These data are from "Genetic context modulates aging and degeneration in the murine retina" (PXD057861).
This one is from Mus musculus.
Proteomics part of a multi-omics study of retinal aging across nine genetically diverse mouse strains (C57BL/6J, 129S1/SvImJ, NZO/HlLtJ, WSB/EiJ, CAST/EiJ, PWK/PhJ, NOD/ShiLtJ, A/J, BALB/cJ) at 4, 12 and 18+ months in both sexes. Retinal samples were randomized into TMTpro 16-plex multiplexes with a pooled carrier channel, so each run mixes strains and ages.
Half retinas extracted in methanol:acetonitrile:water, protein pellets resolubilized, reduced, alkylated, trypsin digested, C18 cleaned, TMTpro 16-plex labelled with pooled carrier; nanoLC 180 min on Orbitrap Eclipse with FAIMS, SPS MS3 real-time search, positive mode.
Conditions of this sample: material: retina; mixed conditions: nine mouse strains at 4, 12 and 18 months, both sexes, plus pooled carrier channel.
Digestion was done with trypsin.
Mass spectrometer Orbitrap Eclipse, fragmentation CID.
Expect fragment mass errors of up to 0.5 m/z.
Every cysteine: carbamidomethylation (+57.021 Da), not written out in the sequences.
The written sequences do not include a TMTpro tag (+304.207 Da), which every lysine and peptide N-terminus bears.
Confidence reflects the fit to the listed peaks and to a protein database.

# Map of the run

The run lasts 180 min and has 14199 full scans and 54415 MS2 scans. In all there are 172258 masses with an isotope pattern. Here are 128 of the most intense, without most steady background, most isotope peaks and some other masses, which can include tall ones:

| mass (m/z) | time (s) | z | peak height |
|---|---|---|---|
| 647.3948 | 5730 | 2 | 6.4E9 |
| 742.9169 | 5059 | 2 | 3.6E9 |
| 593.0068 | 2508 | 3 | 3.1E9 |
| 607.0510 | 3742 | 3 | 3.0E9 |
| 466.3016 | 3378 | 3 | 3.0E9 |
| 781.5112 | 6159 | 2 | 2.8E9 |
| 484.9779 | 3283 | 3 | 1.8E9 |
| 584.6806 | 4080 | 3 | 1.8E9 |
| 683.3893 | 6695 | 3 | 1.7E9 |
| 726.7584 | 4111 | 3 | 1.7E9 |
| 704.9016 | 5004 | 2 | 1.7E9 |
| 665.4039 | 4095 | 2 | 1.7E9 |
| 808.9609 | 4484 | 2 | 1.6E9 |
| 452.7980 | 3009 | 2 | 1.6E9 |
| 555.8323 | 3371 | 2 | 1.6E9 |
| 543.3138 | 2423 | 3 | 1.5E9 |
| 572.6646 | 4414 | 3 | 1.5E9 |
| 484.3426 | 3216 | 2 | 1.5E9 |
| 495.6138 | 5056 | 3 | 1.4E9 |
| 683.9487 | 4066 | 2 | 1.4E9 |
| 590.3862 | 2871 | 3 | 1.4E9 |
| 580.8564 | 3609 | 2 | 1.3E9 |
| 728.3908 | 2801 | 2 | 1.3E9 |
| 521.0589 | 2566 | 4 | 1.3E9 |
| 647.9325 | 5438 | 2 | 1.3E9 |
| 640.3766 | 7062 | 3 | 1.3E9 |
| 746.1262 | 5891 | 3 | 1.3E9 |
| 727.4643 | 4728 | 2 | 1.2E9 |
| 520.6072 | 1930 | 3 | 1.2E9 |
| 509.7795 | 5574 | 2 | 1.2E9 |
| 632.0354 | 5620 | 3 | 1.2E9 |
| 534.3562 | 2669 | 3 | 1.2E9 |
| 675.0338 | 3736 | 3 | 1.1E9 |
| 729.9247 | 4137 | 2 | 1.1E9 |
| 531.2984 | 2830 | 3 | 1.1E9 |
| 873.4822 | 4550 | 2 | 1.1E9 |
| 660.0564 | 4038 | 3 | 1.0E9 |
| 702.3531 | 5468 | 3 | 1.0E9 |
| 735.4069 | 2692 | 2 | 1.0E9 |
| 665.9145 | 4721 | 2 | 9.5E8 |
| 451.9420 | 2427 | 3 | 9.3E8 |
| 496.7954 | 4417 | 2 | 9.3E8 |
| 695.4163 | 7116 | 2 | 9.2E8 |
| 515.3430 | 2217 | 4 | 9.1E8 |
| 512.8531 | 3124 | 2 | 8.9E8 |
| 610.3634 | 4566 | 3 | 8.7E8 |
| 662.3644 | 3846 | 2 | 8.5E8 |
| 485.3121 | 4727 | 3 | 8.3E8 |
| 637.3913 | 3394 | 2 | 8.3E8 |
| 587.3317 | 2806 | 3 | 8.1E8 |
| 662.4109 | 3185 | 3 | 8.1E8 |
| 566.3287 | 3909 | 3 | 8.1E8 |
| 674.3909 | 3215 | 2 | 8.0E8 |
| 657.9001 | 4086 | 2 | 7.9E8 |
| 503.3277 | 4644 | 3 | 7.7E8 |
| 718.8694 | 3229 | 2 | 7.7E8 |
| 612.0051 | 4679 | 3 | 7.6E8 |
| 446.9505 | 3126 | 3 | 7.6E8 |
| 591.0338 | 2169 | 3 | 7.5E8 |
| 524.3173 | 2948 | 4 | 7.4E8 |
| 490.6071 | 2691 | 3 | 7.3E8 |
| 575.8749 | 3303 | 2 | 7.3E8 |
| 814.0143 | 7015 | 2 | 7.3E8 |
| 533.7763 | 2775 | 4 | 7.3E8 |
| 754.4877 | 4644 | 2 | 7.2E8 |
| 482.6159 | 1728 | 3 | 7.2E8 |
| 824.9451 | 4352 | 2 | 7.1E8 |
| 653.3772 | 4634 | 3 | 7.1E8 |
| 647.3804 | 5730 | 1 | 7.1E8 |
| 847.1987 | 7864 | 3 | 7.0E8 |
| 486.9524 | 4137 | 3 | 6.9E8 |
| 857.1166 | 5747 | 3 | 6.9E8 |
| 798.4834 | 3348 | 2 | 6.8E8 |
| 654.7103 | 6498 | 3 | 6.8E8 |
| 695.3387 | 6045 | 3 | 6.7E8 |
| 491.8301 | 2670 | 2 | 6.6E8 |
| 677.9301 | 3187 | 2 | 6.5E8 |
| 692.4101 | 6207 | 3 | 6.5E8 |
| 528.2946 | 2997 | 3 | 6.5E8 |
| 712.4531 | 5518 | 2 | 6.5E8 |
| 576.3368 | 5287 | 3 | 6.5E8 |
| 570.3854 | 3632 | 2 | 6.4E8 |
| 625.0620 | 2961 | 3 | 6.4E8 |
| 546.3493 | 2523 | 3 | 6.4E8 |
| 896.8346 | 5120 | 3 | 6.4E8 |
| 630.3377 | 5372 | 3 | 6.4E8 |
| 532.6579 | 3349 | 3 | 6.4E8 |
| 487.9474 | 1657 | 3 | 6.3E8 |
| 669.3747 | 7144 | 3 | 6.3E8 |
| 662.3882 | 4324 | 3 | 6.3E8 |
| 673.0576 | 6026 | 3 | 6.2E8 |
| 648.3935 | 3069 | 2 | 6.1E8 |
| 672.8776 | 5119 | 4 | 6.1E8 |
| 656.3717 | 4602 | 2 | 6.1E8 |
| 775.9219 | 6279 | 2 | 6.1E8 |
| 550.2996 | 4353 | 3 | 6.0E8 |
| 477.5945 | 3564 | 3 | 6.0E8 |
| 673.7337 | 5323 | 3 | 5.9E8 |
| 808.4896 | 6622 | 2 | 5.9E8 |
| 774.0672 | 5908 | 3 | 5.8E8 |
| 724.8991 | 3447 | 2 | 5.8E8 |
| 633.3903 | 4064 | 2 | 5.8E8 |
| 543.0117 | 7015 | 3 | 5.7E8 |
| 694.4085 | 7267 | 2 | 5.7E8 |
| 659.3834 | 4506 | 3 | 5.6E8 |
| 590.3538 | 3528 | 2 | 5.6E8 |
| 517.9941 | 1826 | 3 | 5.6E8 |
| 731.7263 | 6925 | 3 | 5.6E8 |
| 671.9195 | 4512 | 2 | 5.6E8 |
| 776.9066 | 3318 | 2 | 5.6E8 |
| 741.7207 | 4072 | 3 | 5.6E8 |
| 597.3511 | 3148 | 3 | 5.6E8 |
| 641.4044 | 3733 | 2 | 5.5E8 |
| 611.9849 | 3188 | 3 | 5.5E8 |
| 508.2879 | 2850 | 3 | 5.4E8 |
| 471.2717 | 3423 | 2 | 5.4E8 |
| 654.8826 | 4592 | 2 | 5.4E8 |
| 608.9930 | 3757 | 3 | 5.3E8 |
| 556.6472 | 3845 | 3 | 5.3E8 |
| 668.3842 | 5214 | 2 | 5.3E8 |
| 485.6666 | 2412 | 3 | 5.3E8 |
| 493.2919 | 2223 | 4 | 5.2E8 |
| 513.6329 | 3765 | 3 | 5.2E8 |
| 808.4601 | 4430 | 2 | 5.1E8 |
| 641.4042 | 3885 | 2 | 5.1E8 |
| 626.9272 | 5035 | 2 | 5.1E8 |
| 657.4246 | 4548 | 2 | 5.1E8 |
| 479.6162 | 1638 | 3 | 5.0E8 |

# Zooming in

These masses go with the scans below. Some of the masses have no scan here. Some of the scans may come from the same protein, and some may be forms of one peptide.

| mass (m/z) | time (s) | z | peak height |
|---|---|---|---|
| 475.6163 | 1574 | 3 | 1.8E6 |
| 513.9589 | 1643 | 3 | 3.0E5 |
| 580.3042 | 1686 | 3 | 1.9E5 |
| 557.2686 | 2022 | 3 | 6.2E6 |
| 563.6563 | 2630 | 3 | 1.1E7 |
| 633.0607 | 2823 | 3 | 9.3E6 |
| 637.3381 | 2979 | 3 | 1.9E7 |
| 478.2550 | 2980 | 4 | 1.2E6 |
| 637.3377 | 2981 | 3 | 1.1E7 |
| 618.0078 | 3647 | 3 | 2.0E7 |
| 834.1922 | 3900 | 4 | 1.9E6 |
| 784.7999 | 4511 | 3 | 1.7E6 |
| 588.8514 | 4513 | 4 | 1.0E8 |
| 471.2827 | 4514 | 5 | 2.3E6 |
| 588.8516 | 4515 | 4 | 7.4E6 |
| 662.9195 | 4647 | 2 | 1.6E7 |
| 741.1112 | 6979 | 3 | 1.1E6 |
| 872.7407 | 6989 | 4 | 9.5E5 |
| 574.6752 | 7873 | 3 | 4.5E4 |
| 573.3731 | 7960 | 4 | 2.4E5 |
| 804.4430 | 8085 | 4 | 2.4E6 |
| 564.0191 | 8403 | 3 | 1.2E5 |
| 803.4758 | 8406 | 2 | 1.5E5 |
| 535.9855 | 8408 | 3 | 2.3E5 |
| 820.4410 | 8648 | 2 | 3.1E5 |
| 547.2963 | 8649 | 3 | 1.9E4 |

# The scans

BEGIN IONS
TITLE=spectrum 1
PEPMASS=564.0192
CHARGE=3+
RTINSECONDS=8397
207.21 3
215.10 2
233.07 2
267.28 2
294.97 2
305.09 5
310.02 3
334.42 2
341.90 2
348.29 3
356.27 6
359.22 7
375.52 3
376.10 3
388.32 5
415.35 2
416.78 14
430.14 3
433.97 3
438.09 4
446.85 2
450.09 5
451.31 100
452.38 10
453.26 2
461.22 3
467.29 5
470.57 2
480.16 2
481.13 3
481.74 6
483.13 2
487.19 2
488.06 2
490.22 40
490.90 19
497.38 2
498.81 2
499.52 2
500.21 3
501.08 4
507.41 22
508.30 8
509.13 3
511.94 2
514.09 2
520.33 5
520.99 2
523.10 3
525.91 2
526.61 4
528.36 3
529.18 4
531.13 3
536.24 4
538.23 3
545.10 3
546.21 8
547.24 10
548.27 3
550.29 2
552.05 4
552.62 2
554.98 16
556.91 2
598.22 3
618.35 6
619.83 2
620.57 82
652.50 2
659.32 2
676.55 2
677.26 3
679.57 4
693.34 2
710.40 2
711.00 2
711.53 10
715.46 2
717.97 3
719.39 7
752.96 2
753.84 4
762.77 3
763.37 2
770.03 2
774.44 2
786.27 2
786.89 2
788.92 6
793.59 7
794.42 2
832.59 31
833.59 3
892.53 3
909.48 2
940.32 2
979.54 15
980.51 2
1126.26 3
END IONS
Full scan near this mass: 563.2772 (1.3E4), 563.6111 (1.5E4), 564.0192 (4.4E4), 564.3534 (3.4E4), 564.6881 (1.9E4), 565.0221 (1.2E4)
Marked peaks: 451.31 is y1 | 711.53 is y3 | 618.35 is b3 | 832.59 is b5 | 416.78 is b5 2+ | 979.54 is b6 | 490.22 is b6 2+ | 620.57 is b8 2+ | 547.24 is y2-NH3 | 554.98 is b7-H2O 2+ | 452.38 is y1 M+1 | 548.27 is y2-NH3 M+1 | 833.59 is b5 M+1 | 980.51 is b6 M+1
Likeliest peptide: SLLVDFFLK (confidence 0.99)

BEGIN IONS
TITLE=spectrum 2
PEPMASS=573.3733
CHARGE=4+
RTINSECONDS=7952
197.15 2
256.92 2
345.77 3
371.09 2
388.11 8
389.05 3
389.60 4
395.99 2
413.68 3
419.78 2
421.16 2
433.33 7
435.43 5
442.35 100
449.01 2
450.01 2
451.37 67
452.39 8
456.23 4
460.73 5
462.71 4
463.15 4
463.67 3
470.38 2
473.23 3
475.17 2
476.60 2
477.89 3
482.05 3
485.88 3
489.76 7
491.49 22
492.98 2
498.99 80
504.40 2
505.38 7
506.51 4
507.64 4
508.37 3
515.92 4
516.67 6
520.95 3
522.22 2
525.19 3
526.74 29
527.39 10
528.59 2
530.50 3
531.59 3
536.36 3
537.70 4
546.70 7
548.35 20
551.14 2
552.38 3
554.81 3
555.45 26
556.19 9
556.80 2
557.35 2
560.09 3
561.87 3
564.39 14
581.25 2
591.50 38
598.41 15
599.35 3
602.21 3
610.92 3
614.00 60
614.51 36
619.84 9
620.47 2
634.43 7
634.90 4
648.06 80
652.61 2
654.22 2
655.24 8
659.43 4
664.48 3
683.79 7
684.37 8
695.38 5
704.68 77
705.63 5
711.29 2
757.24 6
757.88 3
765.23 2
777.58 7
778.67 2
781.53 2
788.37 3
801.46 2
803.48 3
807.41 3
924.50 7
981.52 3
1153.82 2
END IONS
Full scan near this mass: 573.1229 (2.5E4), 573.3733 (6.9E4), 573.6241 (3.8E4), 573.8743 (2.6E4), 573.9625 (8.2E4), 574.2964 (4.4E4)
Marked peaks: 451.37 is y1 | 442.35 is y2 2+ | 498.99 is y3 2+ | 555.45 is y4 2+ | 619.84 is y5 2+ | 664.48 is b3 | 777.58 is b4 | 924.50 is b5 | 981.52 is b6 | 491.49 is b6 2+ | 526.74 is b7 2+ | 591.50 is b8 2+ | 648.06 is b9 2+ | 704.68 is b10 2+ | 548.35 is b2-NH3 | 452.39 is y1 M+1 | 778.67 is b4 M+1
Likeliest peptide: LFVLFGAEILKK (confidence 0.99)

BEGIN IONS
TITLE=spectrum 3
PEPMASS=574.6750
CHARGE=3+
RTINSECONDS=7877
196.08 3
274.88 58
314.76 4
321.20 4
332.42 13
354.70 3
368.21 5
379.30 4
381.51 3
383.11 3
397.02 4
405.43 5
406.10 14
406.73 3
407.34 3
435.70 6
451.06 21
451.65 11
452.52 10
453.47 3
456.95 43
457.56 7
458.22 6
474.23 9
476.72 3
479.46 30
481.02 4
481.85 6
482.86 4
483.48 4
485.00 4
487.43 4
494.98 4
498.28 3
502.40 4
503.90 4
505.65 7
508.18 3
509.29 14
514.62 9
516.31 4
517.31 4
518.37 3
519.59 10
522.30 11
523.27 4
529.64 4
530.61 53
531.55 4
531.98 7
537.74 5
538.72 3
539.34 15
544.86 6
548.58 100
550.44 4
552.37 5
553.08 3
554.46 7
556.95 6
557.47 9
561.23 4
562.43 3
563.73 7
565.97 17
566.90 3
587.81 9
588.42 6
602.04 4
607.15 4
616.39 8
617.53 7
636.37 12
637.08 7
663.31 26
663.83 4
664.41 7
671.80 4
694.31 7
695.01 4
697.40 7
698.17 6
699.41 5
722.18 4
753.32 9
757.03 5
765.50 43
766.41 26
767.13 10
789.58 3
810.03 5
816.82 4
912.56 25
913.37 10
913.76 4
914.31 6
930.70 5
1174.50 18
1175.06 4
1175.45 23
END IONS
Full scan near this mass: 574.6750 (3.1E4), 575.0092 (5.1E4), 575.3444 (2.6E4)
Marked peaks: 548.58 is y2 | 274.88 is y2 2+ | 663.31 is y3 | 332.42 is y3 2+ | 406.10 is y4 2+ | 479.46 is y5 2+ | 514.62 is y6 2+ | 694.31 is b3 | 765.50 is b4 | 912.56 is b5 | 456.95 is b5 2+ | 530.61 is b6 2+ | 636.37 is b8 2+ | 1174.50 is b7 or y7-NH3 | 766.41 is b4 M+1 | 913.37 is b5 M+1
Likeliest peptide: LLYAFFDPK (confidence 0.99)

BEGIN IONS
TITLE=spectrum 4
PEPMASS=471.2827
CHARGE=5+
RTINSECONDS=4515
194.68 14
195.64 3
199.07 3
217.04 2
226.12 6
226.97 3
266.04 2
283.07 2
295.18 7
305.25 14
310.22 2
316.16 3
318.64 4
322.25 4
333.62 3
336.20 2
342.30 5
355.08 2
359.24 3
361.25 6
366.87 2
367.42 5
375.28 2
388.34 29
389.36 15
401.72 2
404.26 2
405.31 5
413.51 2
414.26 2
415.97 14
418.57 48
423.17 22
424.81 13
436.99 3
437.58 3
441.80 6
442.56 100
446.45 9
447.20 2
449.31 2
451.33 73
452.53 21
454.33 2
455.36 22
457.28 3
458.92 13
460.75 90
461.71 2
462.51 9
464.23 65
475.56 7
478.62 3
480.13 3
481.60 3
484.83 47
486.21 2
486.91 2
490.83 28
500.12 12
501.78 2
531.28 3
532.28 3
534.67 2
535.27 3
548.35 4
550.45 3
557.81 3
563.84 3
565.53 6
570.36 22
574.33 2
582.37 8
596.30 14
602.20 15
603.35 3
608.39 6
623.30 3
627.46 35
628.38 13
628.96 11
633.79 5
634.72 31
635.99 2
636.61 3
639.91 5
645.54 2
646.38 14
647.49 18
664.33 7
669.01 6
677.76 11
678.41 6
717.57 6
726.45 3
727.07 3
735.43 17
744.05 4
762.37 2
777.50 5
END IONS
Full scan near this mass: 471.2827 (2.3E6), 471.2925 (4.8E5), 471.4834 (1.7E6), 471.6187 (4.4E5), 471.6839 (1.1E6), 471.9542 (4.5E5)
Marked peaks: 451.33 is y1 | 442.56 is y2 2+ | 500.12 is y3 2+ | 646.38 is b3 | 570.36 is b7 2+ | 627.46 is b8 2+ | 677.76 is b9 2+ | 735.43 is b10 2+ | 634.72 is b11 3+ | 452.53 is y1 M+1
Likeliest peptide: ILDWHVANTDKK (confidence 0.98)

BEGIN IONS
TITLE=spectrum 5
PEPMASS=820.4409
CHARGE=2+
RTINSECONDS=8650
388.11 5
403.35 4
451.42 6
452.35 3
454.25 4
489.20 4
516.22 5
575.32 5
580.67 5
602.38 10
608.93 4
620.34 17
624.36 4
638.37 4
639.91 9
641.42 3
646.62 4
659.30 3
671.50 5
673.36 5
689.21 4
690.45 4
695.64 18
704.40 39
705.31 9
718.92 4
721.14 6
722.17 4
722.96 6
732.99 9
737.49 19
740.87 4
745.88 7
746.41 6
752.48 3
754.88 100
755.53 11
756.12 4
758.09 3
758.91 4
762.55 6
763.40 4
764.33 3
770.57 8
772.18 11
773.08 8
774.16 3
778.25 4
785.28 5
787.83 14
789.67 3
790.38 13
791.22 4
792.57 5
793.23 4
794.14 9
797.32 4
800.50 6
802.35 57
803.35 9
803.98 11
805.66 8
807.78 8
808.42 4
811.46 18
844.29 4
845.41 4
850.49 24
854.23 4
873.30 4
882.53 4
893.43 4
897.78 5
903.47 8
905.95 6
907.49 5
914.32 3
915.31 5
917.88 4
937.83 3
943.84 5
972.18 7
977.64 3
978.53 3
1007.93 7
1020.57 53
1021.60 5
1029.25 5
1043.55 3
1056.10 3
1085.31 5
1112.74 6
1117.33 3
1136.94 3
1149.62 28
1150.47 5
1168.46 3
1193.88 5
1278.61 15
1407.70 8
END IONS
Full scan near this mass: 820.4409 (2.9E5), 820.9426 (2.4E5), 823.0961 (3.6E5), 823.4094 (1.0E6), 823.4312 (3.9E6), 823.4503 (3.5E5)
Marked peaks: 790.38 is y7 | 903.47 is y8 | 638.37 is b3 | 737.49 is b4 | 850.49 is b5 | 907.49 is b6 | 1020.57 is b7 | 1149.62 is b8 | 1278.61 is b9 | 1407.70 is b10 | 620.34 is b3-H2O or y5 | 811.46 is precursor-H2O 2+ | 791.22 is y7 M+1 | 1021.60 is b7 M+1 | 1150.47 is b8 M+1
Likeliest peptide: FADVLGLEEETL (confidence 0.99)

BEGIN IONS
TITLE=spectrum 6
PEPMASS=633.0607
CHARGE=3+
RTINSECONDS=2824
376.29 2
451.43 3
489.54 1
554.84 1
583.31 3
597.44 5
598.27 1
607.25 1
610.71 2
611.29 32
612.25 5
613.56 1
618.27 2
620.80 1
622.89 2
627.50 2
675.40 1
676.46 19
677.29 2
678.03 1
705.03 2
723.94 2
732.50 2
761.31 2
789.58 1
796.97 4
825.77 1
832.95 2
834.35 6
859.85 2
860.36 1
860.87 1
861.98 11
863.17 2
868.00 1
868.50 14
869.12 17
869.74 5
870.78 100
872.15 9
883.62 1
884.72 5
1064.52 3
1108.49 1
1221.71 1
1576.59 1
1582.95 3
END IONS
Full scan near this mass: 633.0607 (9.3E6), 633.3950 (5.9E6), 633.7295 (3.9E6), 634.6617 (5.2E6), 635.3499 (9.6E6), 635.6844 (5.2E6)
Marked peaks: 451.43 is y1 | 676.46 is y3 | 583.31 is y5 2+ | 705.03 is y7 2+ | 376.29 is b1 | 618.27 is b3 | 732.50 is b4 | 611.29 is b6 2+ | 723.94 is b8 2+ | 677.29 is y3 M+1
Likeliest peptide: ALENGKPQK (confidence 0.99)

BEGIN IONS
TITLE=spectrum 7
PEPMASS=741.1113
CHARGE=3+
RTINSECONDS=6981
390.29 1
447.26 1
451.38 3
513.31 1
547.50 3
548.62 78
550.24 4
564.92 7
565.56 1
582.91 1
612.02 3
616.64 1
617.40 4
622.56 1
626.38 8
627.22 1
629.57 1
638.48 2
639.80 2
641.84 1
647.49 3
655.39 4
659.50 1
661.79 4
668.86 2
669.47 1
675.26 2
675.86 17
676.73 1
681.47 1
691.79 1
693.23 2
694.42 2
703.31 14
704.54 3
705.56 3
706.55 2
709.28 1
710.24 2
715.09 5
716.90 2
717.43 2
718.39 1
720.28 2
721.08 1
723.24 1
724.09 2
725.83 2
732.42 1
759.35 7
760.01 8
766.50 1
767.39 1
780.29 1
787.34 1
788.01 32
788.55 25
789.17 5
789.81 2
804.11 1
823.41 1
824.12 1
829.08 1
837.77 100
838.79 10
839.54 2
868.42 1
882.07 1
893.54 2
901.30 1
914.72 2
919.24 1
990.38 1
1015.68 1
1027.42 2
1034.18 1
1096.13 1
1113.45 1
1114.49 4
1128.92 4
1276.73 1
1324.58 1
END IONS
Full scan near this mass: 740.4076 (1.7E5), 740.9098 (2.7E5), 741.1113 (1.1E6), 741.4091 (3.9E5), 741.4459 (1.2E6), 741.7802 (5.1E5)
Marked peaks: 451.38 is y1 | 548.62 is y2 | 647.49 is y3 | 547.50 is y7 2+ | 1128.92 is b7 | 564.92 is b7 2+ | 703.31 is b9 2+ | 759.35 is b10 2+ | 788.01 is b11 2+ | 837.77 is b12 2+
Likeliest peptide: QLIQNNIFEIGVPK (confidence 0.99)

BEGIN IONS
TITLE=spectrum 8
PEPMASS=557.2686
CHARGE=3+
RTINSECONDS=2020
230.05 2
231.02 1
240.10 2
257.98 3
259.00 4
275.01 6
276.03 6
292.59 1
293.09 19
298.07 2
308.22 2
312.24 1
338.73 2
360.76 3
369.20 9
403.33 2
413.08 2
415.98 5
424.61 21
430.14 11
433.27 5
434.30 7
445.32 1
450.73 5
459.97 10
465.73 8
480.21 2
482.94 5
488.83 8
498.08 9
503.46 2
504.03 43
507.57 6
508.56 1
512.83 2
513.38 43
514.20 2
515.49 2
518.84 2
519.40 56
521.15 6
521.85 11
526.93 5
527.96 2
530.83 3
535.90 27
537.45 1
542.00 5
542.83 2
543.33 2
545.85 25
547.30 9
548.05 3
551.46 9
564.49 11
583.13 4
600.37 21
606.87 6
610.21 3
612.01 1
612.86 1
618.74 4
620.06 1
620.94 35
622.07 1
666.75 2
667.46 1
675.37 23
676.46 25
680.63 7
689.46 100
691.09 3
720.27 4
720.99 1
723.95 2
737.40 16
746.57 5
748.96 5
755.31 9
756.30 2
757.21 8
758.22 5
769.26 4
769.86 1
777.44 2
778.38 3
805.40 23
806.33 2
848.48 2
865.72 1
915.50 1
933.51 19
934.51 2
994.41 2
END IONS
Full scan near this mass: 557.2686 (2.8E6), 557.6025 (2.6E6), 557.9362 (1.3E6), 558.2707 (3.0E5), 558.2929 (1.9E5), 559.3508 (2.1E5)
Marked peaks: 293.09 is y2 | 430.14 is y3 | 600.37 is y5 | 737.40 is y6 | 369.20 is y6 2+ | 433.27 is y7 2+ | 994.41 is y8 | 498.08 is y8 2+ | 618.74 is y10 2+ | 434.30 is b1 | 547.30 is b2 | 676.46 is b3 | 805.40 is b4 | 933.51 is b5 | 535.90 is b6 2+ | 564.49 is b7 2+ | 620.94 is b8 2+ | 689.46 is b9 2+ | 459.97 is b9 3+ | 513.38 is b10 3+ | 488.83 is y8-H2O 2+ | 519.40 is a2 | 551.46 is precursor-H2O 3+ | 806.33 is b4 M+1 | 934.51 is b5 M+1
Likeliest peptide: ELEEQHGIHCN (confidence 0.99)

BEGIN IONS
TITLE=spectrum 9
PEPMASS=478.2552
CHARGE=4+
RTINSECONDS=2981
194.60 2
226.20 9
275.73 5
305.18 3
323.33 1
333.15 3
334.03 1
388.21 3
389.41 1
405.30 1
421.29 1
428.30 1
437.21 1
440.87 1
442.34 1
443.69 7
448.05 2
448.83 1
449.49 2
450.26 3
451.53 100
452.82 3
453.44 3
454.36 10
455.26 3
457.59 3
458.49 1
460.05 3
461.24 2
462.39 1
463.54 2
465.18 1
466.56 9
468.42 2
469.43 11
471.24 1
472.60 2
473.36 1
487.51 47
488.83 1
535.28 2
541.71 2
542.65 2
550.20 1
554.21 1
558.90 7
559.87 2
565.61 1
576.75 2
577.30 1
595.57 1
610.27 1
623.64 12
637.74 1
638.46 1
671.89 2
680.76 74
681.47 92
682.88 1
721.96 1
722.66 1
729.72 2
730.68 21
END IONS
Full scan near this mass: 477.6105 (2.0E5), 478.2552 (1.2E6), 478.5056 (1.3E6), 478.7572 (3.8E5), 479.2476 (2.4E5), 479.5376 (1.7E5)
Marked peaks: 451.53 is y1 | 226.20 is y1 2+ | 275.73 is y2 2+ | 443.69 is b5 2+ | 558.90 is b7 2+ | 623.64 is b8 2+ | 680.76 is b9 2+ | 730.68 is b10 2+
Likeliest peptide: DDTLHETEDVK (confidence 0.99)

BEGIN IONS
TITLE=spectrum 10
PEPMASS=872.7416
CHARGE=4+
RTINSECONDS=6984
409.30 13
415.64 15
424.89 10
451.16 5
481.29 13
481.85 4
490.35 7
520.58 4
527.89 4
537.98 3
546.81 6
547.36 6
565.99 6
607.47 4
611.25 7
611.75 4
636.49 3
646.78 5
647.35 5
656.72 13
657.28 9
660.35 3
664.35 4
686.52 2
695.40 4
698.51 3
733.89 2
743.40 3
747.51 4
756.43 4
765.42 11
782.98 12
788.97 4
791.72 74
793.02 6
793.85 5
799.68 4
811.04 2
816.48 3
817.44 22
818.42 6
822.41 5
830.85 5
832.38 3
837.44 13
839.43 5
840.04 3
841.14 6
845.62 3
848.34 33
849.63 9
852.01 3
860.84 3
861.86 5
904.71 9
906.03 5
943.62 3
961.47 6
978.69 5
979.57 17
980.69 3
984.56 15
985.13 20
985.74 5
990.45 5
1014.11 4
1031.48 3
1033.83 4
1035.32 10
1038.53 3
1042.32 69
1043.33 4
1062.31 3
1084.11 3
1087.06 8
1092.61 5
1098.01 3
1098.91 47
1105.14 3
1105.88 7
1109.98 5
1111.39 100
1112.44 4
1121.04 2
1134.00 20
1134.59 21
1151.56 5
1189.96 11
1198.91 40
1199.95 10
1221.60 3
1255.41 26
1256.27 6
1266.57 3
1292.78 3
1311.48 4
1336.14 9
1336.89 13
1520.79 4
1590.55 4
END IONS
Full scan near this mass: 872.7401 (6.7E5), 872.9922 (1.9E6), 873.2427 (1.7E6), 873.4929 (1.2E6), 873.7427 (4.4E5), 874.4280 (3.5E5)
Marked peaks: 817.44 is y4 | 409.30 is y4 2+ | 791.72 is y11 2+ | 904.71 is y13 2+ | 984.56 is y14 2+ | 656.72 is y14 3+ | 1042.32 is y15 2+ | 1098.91 is y16 2+ | 1134.59 is y17 2+ | 1198.91 is y18 2+ | 1255.41 is y19 2+ | 837.44 is y19 3+ | 607.47 is b4 | 664.35 is b5 | 765.42 is b6 | 979.57 is b8 | 1221.60 is b10 | 1292.78 is b11 | 1520.79 is b13 | 1336.14 is b23 2+ | 1035.32 is b24 3+ | 1189.96 is y18-H2O 2+ | 848.34 is y12 2+ or b7-H2O | 818.42 is y4 M+1 | 980.69 is b8 M+1
Likeliest peptide: GSASGTTLLEALDCILPPTRPTDKPLR (confidence 0.99)

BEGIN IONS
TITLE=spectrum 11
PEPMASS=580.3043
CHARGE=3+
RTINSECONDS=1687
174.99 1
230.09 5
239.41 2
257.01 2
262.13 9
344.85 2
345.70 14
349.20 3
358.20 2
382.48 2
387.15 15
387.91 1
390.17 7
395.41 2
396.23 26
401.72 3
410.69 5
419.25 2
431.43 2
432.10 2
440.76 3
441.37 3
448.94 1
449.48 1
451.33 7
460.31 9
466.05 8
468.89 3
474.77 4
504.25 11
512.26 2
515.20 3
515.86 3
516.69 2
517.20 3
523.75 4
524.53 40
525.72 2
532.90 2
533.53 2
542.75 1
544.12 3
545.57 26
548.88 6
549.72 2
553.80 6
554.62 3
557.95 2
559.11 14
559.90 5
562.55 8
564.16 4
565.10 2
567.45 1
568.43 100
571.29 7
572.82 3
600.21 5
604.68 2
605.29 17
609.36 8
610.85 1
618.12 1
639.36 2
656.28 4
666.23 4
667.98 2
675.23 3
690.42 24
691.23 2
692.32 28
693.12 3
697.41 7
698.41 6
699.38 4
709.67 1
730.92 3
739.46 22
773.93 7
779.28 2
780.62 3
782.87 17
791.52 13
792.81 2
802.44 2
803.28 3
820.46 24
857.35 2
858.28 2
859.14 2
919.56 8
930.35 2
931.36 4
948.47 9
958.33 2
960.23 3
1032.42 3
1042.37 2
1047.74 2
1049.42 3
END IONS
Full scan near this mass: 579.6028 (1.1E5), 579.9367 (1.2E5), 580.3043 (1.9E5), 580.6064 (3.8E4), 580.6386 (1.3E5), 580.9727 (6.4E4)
Marked peaks: 262.13 is y2 | 390.17 is y3 | 504.25 is y4 | 605.29 is y5 | 692.32 is y6 | 820.46 is y7 | 410.69 is y7 2+ | 948.47 is y8 | 474.77 is y8 2+ | 1049.42 is y9 | 690.42 is b4 | 345.70 is b4 2+ | 791.52 is b5 | 396.23 is b5 2+ | 919.56 is b6 | 460.31 is b6 2+ | 524.53 is b7 2+ | 739.46 is b11 2+ | 782.87 is b12 2+ | 609.36 is b9-H2O 2+ | 691.23 is b4 M+1
Likeliest peptide: GSQITQQSTNQSR (confidence 0.99)

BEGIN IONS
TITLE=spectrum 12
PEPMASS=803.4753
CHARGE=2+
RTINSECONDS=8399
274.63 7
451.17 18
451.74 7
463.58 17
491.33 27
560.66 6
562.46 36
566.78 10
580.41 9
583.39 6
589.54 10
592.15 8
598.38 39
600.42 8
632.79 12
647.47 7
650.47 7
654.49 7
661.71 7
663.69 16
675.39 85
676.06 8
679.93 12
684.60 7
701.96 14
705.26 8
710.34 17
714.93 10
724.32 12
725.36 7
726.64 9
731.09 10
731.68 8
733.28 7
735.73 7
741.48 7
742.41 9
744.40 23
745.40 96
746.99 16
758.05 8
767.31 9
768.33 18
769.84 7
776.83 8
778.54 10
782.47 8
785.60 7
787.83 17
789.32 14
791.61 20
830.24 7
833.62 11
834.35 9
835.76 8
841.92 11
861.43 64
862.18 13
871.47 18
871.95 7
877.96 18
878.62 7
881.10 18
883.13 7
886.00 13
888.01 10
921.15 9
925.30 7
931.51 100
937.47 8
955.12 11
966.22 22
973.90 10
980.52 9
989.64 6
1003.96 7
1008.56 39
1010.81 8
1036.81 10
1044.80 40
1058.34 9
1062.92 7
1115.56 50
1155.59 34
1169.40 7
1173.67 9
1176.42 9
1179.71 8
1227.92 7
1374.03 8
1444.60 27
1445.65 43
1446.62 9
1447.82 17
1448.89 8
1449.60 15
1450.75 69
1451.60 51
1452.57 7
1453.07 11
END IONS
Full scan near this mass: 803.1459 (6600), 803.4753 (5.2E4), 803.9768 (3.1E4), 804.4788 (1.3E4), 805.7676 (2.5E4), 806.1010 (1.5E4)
Marked peaks: 451.17 is y1 | 598.38 is y2 | 745.40 is y3 | 931.51 is y4 | 1044.80 is y5 | 1115.56 is y6 | 491.33 is b1 | 562.46 is b2 | 675.39 is b3 | 861.43 is b4 | 1008.56 is b5 | 1155.59 is b6 | 580.41 is y2-H2O | 647.47 is a3 | 980.52 is a5
Likeliest peptide: WALWFFK (confidence 0.99)

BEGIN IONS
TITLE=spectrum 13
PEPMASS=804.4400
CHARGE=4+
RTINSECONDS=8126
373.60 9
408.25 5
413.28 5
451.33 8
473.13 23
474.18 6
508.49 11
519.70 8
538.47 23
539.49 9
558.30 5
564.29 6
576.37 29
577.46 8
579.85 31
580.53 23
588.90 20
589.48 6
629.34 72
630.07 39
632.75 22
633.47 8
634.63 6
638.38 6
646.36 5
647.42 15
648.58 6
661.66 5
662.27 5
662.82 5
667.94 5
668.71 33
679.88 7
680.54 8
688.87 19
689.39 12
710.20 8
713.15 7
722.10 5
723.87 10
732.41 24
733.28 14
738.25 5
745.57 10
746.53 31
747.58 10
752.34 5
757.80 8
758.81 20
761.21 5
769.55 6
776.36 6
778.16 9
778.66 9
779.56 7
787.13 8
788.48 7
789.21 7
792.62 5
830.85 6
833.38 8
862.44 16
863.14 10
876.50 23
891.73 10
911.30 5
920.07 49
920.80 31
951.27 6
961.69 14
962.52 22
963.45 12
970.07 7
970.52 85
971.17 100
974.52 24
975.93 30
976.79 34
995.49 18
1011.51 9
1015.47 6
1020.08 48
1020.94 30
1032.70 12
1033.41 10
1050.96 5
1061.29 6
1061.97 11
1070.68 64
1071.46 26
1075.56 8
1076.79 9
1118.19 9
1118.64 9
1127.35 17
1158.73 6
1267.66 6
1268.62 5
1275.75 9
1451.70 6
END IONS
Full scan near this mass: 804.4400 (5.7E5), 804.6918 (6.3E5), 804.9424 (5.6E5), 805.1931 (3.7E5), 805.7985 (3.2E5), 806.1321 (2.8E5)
Marked peaks: 576.37 is y7 2+ | 668.71 is y9 2+ | 732.41 is y10 2+ | 862.44 is y12 2+ | 920.07 is y13 2+ | 970.52 is y14 2+ | 1020.08 is y15 2+ | 680.54 is y15 3+ | 1070.68 is y16 2+ | 1127.35 is y17 2+ | 833.38 is b6 | 962.52 is b7 | 1075.56 is b8 | 1275.75 is b10 | 876.50 is b14 2+ | 975.93 is b16 2+ | 1032.70 is b17 2+ | 961.69 is y14-H2O 2+ | 629.34 is b4-H2O | 1158.73 is b9-H2O | 746.53 is b5 or b12 2+ | 963.45 is b7 M+1
Likeliest peptide: TALGVSELTVTDLFQAIDQEDKGR (confidence 0.99)

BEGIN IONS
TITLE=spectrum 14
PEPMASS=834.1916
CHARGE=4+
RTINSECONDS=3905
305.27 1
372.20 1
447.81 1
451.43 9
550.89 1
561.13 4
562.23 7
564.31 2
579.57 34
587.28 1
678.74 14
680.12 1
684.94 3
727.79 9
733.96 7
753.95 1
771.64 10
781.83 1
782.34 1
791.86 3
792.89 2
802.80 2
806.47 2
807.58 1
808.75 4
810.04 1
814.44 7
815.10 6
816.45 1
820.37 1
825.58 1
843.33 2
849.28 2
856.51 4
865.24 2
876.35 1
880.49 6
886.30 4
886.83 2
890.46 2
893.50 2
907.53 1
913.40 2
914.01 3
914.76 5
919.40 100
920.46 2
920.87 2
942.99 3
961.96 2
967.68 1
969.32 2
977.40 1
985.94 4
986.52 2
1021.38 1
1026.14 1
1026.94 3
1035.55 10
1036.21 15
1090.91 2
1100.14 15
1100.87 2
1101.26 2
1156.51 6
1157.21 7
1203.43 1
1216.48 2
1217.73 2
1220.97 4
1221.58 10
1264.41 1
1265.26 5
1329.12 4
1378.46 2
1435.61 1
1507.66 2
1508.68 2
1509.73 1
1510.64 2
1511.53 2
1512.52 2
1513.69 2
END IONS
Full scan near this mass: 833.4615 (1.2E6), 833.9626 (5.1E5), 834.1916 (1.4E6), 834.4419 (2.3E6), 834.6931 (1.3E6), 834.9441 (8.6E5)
Marked peaks: 451.43 is y1 | 579.57 is y2 | 678.74 is y3 | 806.47 is y4 | 893.50 is y5 | 727.79 is b8 2+ | 856.51 is b10 2+ | 914.01 is b11 2+ | 1035.55 is b14 2+ | 1100.14 is b15 2+ | 1221.58 is b17 2+ | 1329.12 is b19 2+ | 919.40 is b20 3+ | 807.58 is y4 M+1
Likeliest peptide: ASEQETAKEEDGSVELESQVQK (confidence 0.99)

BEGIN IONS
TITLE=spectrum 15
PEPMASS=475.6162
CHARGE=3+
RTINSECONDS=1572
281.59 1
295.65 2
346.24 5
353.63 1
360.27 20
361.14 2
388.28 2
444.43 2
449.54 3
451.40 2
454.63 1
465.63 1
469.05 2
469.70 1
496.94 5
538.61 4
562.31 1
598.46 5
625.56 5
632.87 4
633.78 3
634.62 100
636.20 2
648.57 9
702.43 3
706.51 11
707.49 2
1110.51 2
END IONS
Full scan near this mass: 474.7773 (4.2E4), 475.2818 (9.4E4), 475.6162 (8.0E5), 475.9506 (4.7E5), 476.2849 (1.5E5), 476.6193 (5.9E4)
Marked peaks: 538.61 is y2 | 706.51 is y4 | 360.27 is b3 2+ | 702.43 is b3-NH3 | 707.49 is y4 M+1
Likeliest peptide: REEPASK (confidence 0.95)

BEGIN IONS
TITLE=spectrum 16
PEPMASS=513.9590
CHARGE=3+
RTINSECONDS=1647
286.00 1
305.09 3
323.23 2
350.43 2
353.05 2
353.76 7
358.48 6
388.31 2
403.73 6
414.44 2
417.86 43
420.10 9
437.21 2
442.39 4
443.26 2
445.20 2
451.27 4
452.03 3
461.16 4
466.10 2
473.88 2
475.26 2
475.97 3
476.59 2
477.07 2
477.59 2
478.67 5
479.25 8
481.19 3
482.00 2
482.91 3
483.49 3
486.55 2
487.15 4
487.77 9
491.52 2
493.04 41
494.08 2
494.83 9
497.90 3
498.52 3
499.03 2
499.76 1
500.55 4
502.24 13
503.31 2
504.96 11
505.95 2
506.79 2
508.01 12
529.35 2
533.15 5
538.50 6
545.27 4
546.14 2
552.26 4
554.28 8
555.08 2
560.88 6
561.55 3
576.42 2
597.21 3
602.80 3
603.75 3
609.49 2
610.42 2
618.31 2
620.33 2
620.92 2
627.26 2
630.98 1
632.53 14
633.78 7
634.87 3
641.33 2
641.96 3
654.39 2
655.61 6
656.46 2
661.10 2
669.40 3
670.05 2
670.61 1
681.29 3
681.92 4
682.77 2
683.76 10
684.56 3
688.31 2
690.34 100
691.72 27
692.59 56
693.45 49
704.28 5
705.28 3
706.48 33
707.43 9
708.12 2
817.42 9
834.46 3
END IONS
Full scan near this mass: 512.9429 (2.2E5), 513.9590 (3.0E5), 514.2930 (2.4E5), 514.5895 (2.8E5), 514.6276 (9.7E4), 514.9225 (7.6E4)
Marked peaks: 451.27 is y1 | 706.48 is y4 | 420.10 is b1 | 834.46 is b4 | 417.86 is b4 2+ | 502.24 is b6 2+ | 493.04 is b6-H2O 2+ | 817.42 is b4-NH3 or y5-H2O | 508.01 is precursor-H2O 3+ | 707.43 is y4 M+1
Likeliest peptide: DREEPASK (confidence 0.99)

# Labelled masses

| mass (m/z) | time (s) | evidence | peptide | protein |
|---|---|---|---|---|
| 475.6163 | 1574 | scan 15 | REEPASK | Ssb (or a close relative) |
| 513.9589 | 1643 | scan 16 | DREEPASK | Ssb |
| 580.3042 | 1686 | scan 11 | GSQITQQSTNQSR | Cdk9 |
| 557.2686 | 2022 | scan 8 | ELEEQHGIHCN | Taldo1 |
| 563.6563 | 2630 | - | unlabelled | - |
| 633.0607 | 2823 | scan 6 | ALENGKPQK | Elovl4 |
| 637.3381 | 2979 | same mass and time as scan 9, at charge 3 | DDTLHETEDVK | Uqcrb |
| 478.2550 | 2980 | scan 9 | DDTLHETEDVK | Uqcrb |
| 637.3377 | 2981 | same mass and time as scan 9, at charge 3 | DDTLHETEDVK | Uqcrb |
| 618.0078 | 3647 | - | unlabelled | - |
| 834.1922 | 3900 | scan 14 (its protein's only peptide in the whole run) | ASEQETAKEEDGSVELESQVQK | Ark2n (rests on one peptide) |
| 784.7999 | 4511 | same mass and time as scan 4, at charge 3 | ILDWHVANTDKK | Taldo1 |
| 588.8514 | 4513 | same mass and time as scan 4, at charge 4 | ILDWHVANTDKK | Taldo1 |
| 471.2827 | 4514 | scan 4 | ILDWHVANTDKK | Taldo1 |
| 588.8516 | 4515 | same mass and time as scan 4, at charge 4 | ILDWHVANTDKK | Taldo1 |
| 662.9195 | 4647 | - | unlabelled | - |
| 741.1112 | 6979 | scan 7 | QLIQNNIFEIGVPK | Ano2 |
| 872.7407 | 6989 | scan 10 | GSASGTTLLEALDCILPPTRPTDKPLR | Eef1a1 |
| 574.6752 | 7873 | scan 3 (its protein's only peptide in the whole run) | LLYAFFDPK | Ophn1 (rests on one peptide) |
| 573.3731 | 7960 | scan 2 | LFVLFGAEILKK | Taldo1 |
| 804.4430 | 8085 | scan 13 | TALGVSELTVTDLFQAIDQEDKGR | Lpcat1 |
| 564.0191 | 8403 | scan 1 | SLLVDFFLK | Ano2 |
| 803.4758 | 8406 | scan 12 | WALWFFK | Eif4e |
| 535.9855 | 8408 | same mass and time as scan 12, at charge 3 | WALWFFK | Eif4e |
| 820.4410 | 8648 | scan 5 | FADVLGLEEETL | Uchl1 |
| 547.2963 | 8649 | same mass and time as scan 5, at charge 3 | FADVLGLEEETL | Uchl1 |

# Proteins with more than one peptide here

- Scans 1 and 7: 2 peptides of Anoctamin-2 (Ano2, Q8CFW1). These scans cover residues 687-700 and 942-950 of its 1002 residues.
- Scans 2, 4 and 8: 3 peptides of Transaldolase (Taldo1, Q93092). These scans cover residues 87-98, 155-165 and 193-204 of its 337 residues.
- Scans 15 and 16: 2 peptides of Lupus La protein homolog (Ssb, P32067). These scans cover residues 397-404 of its 415 residues. 1 of the peptides could also come from a close relative.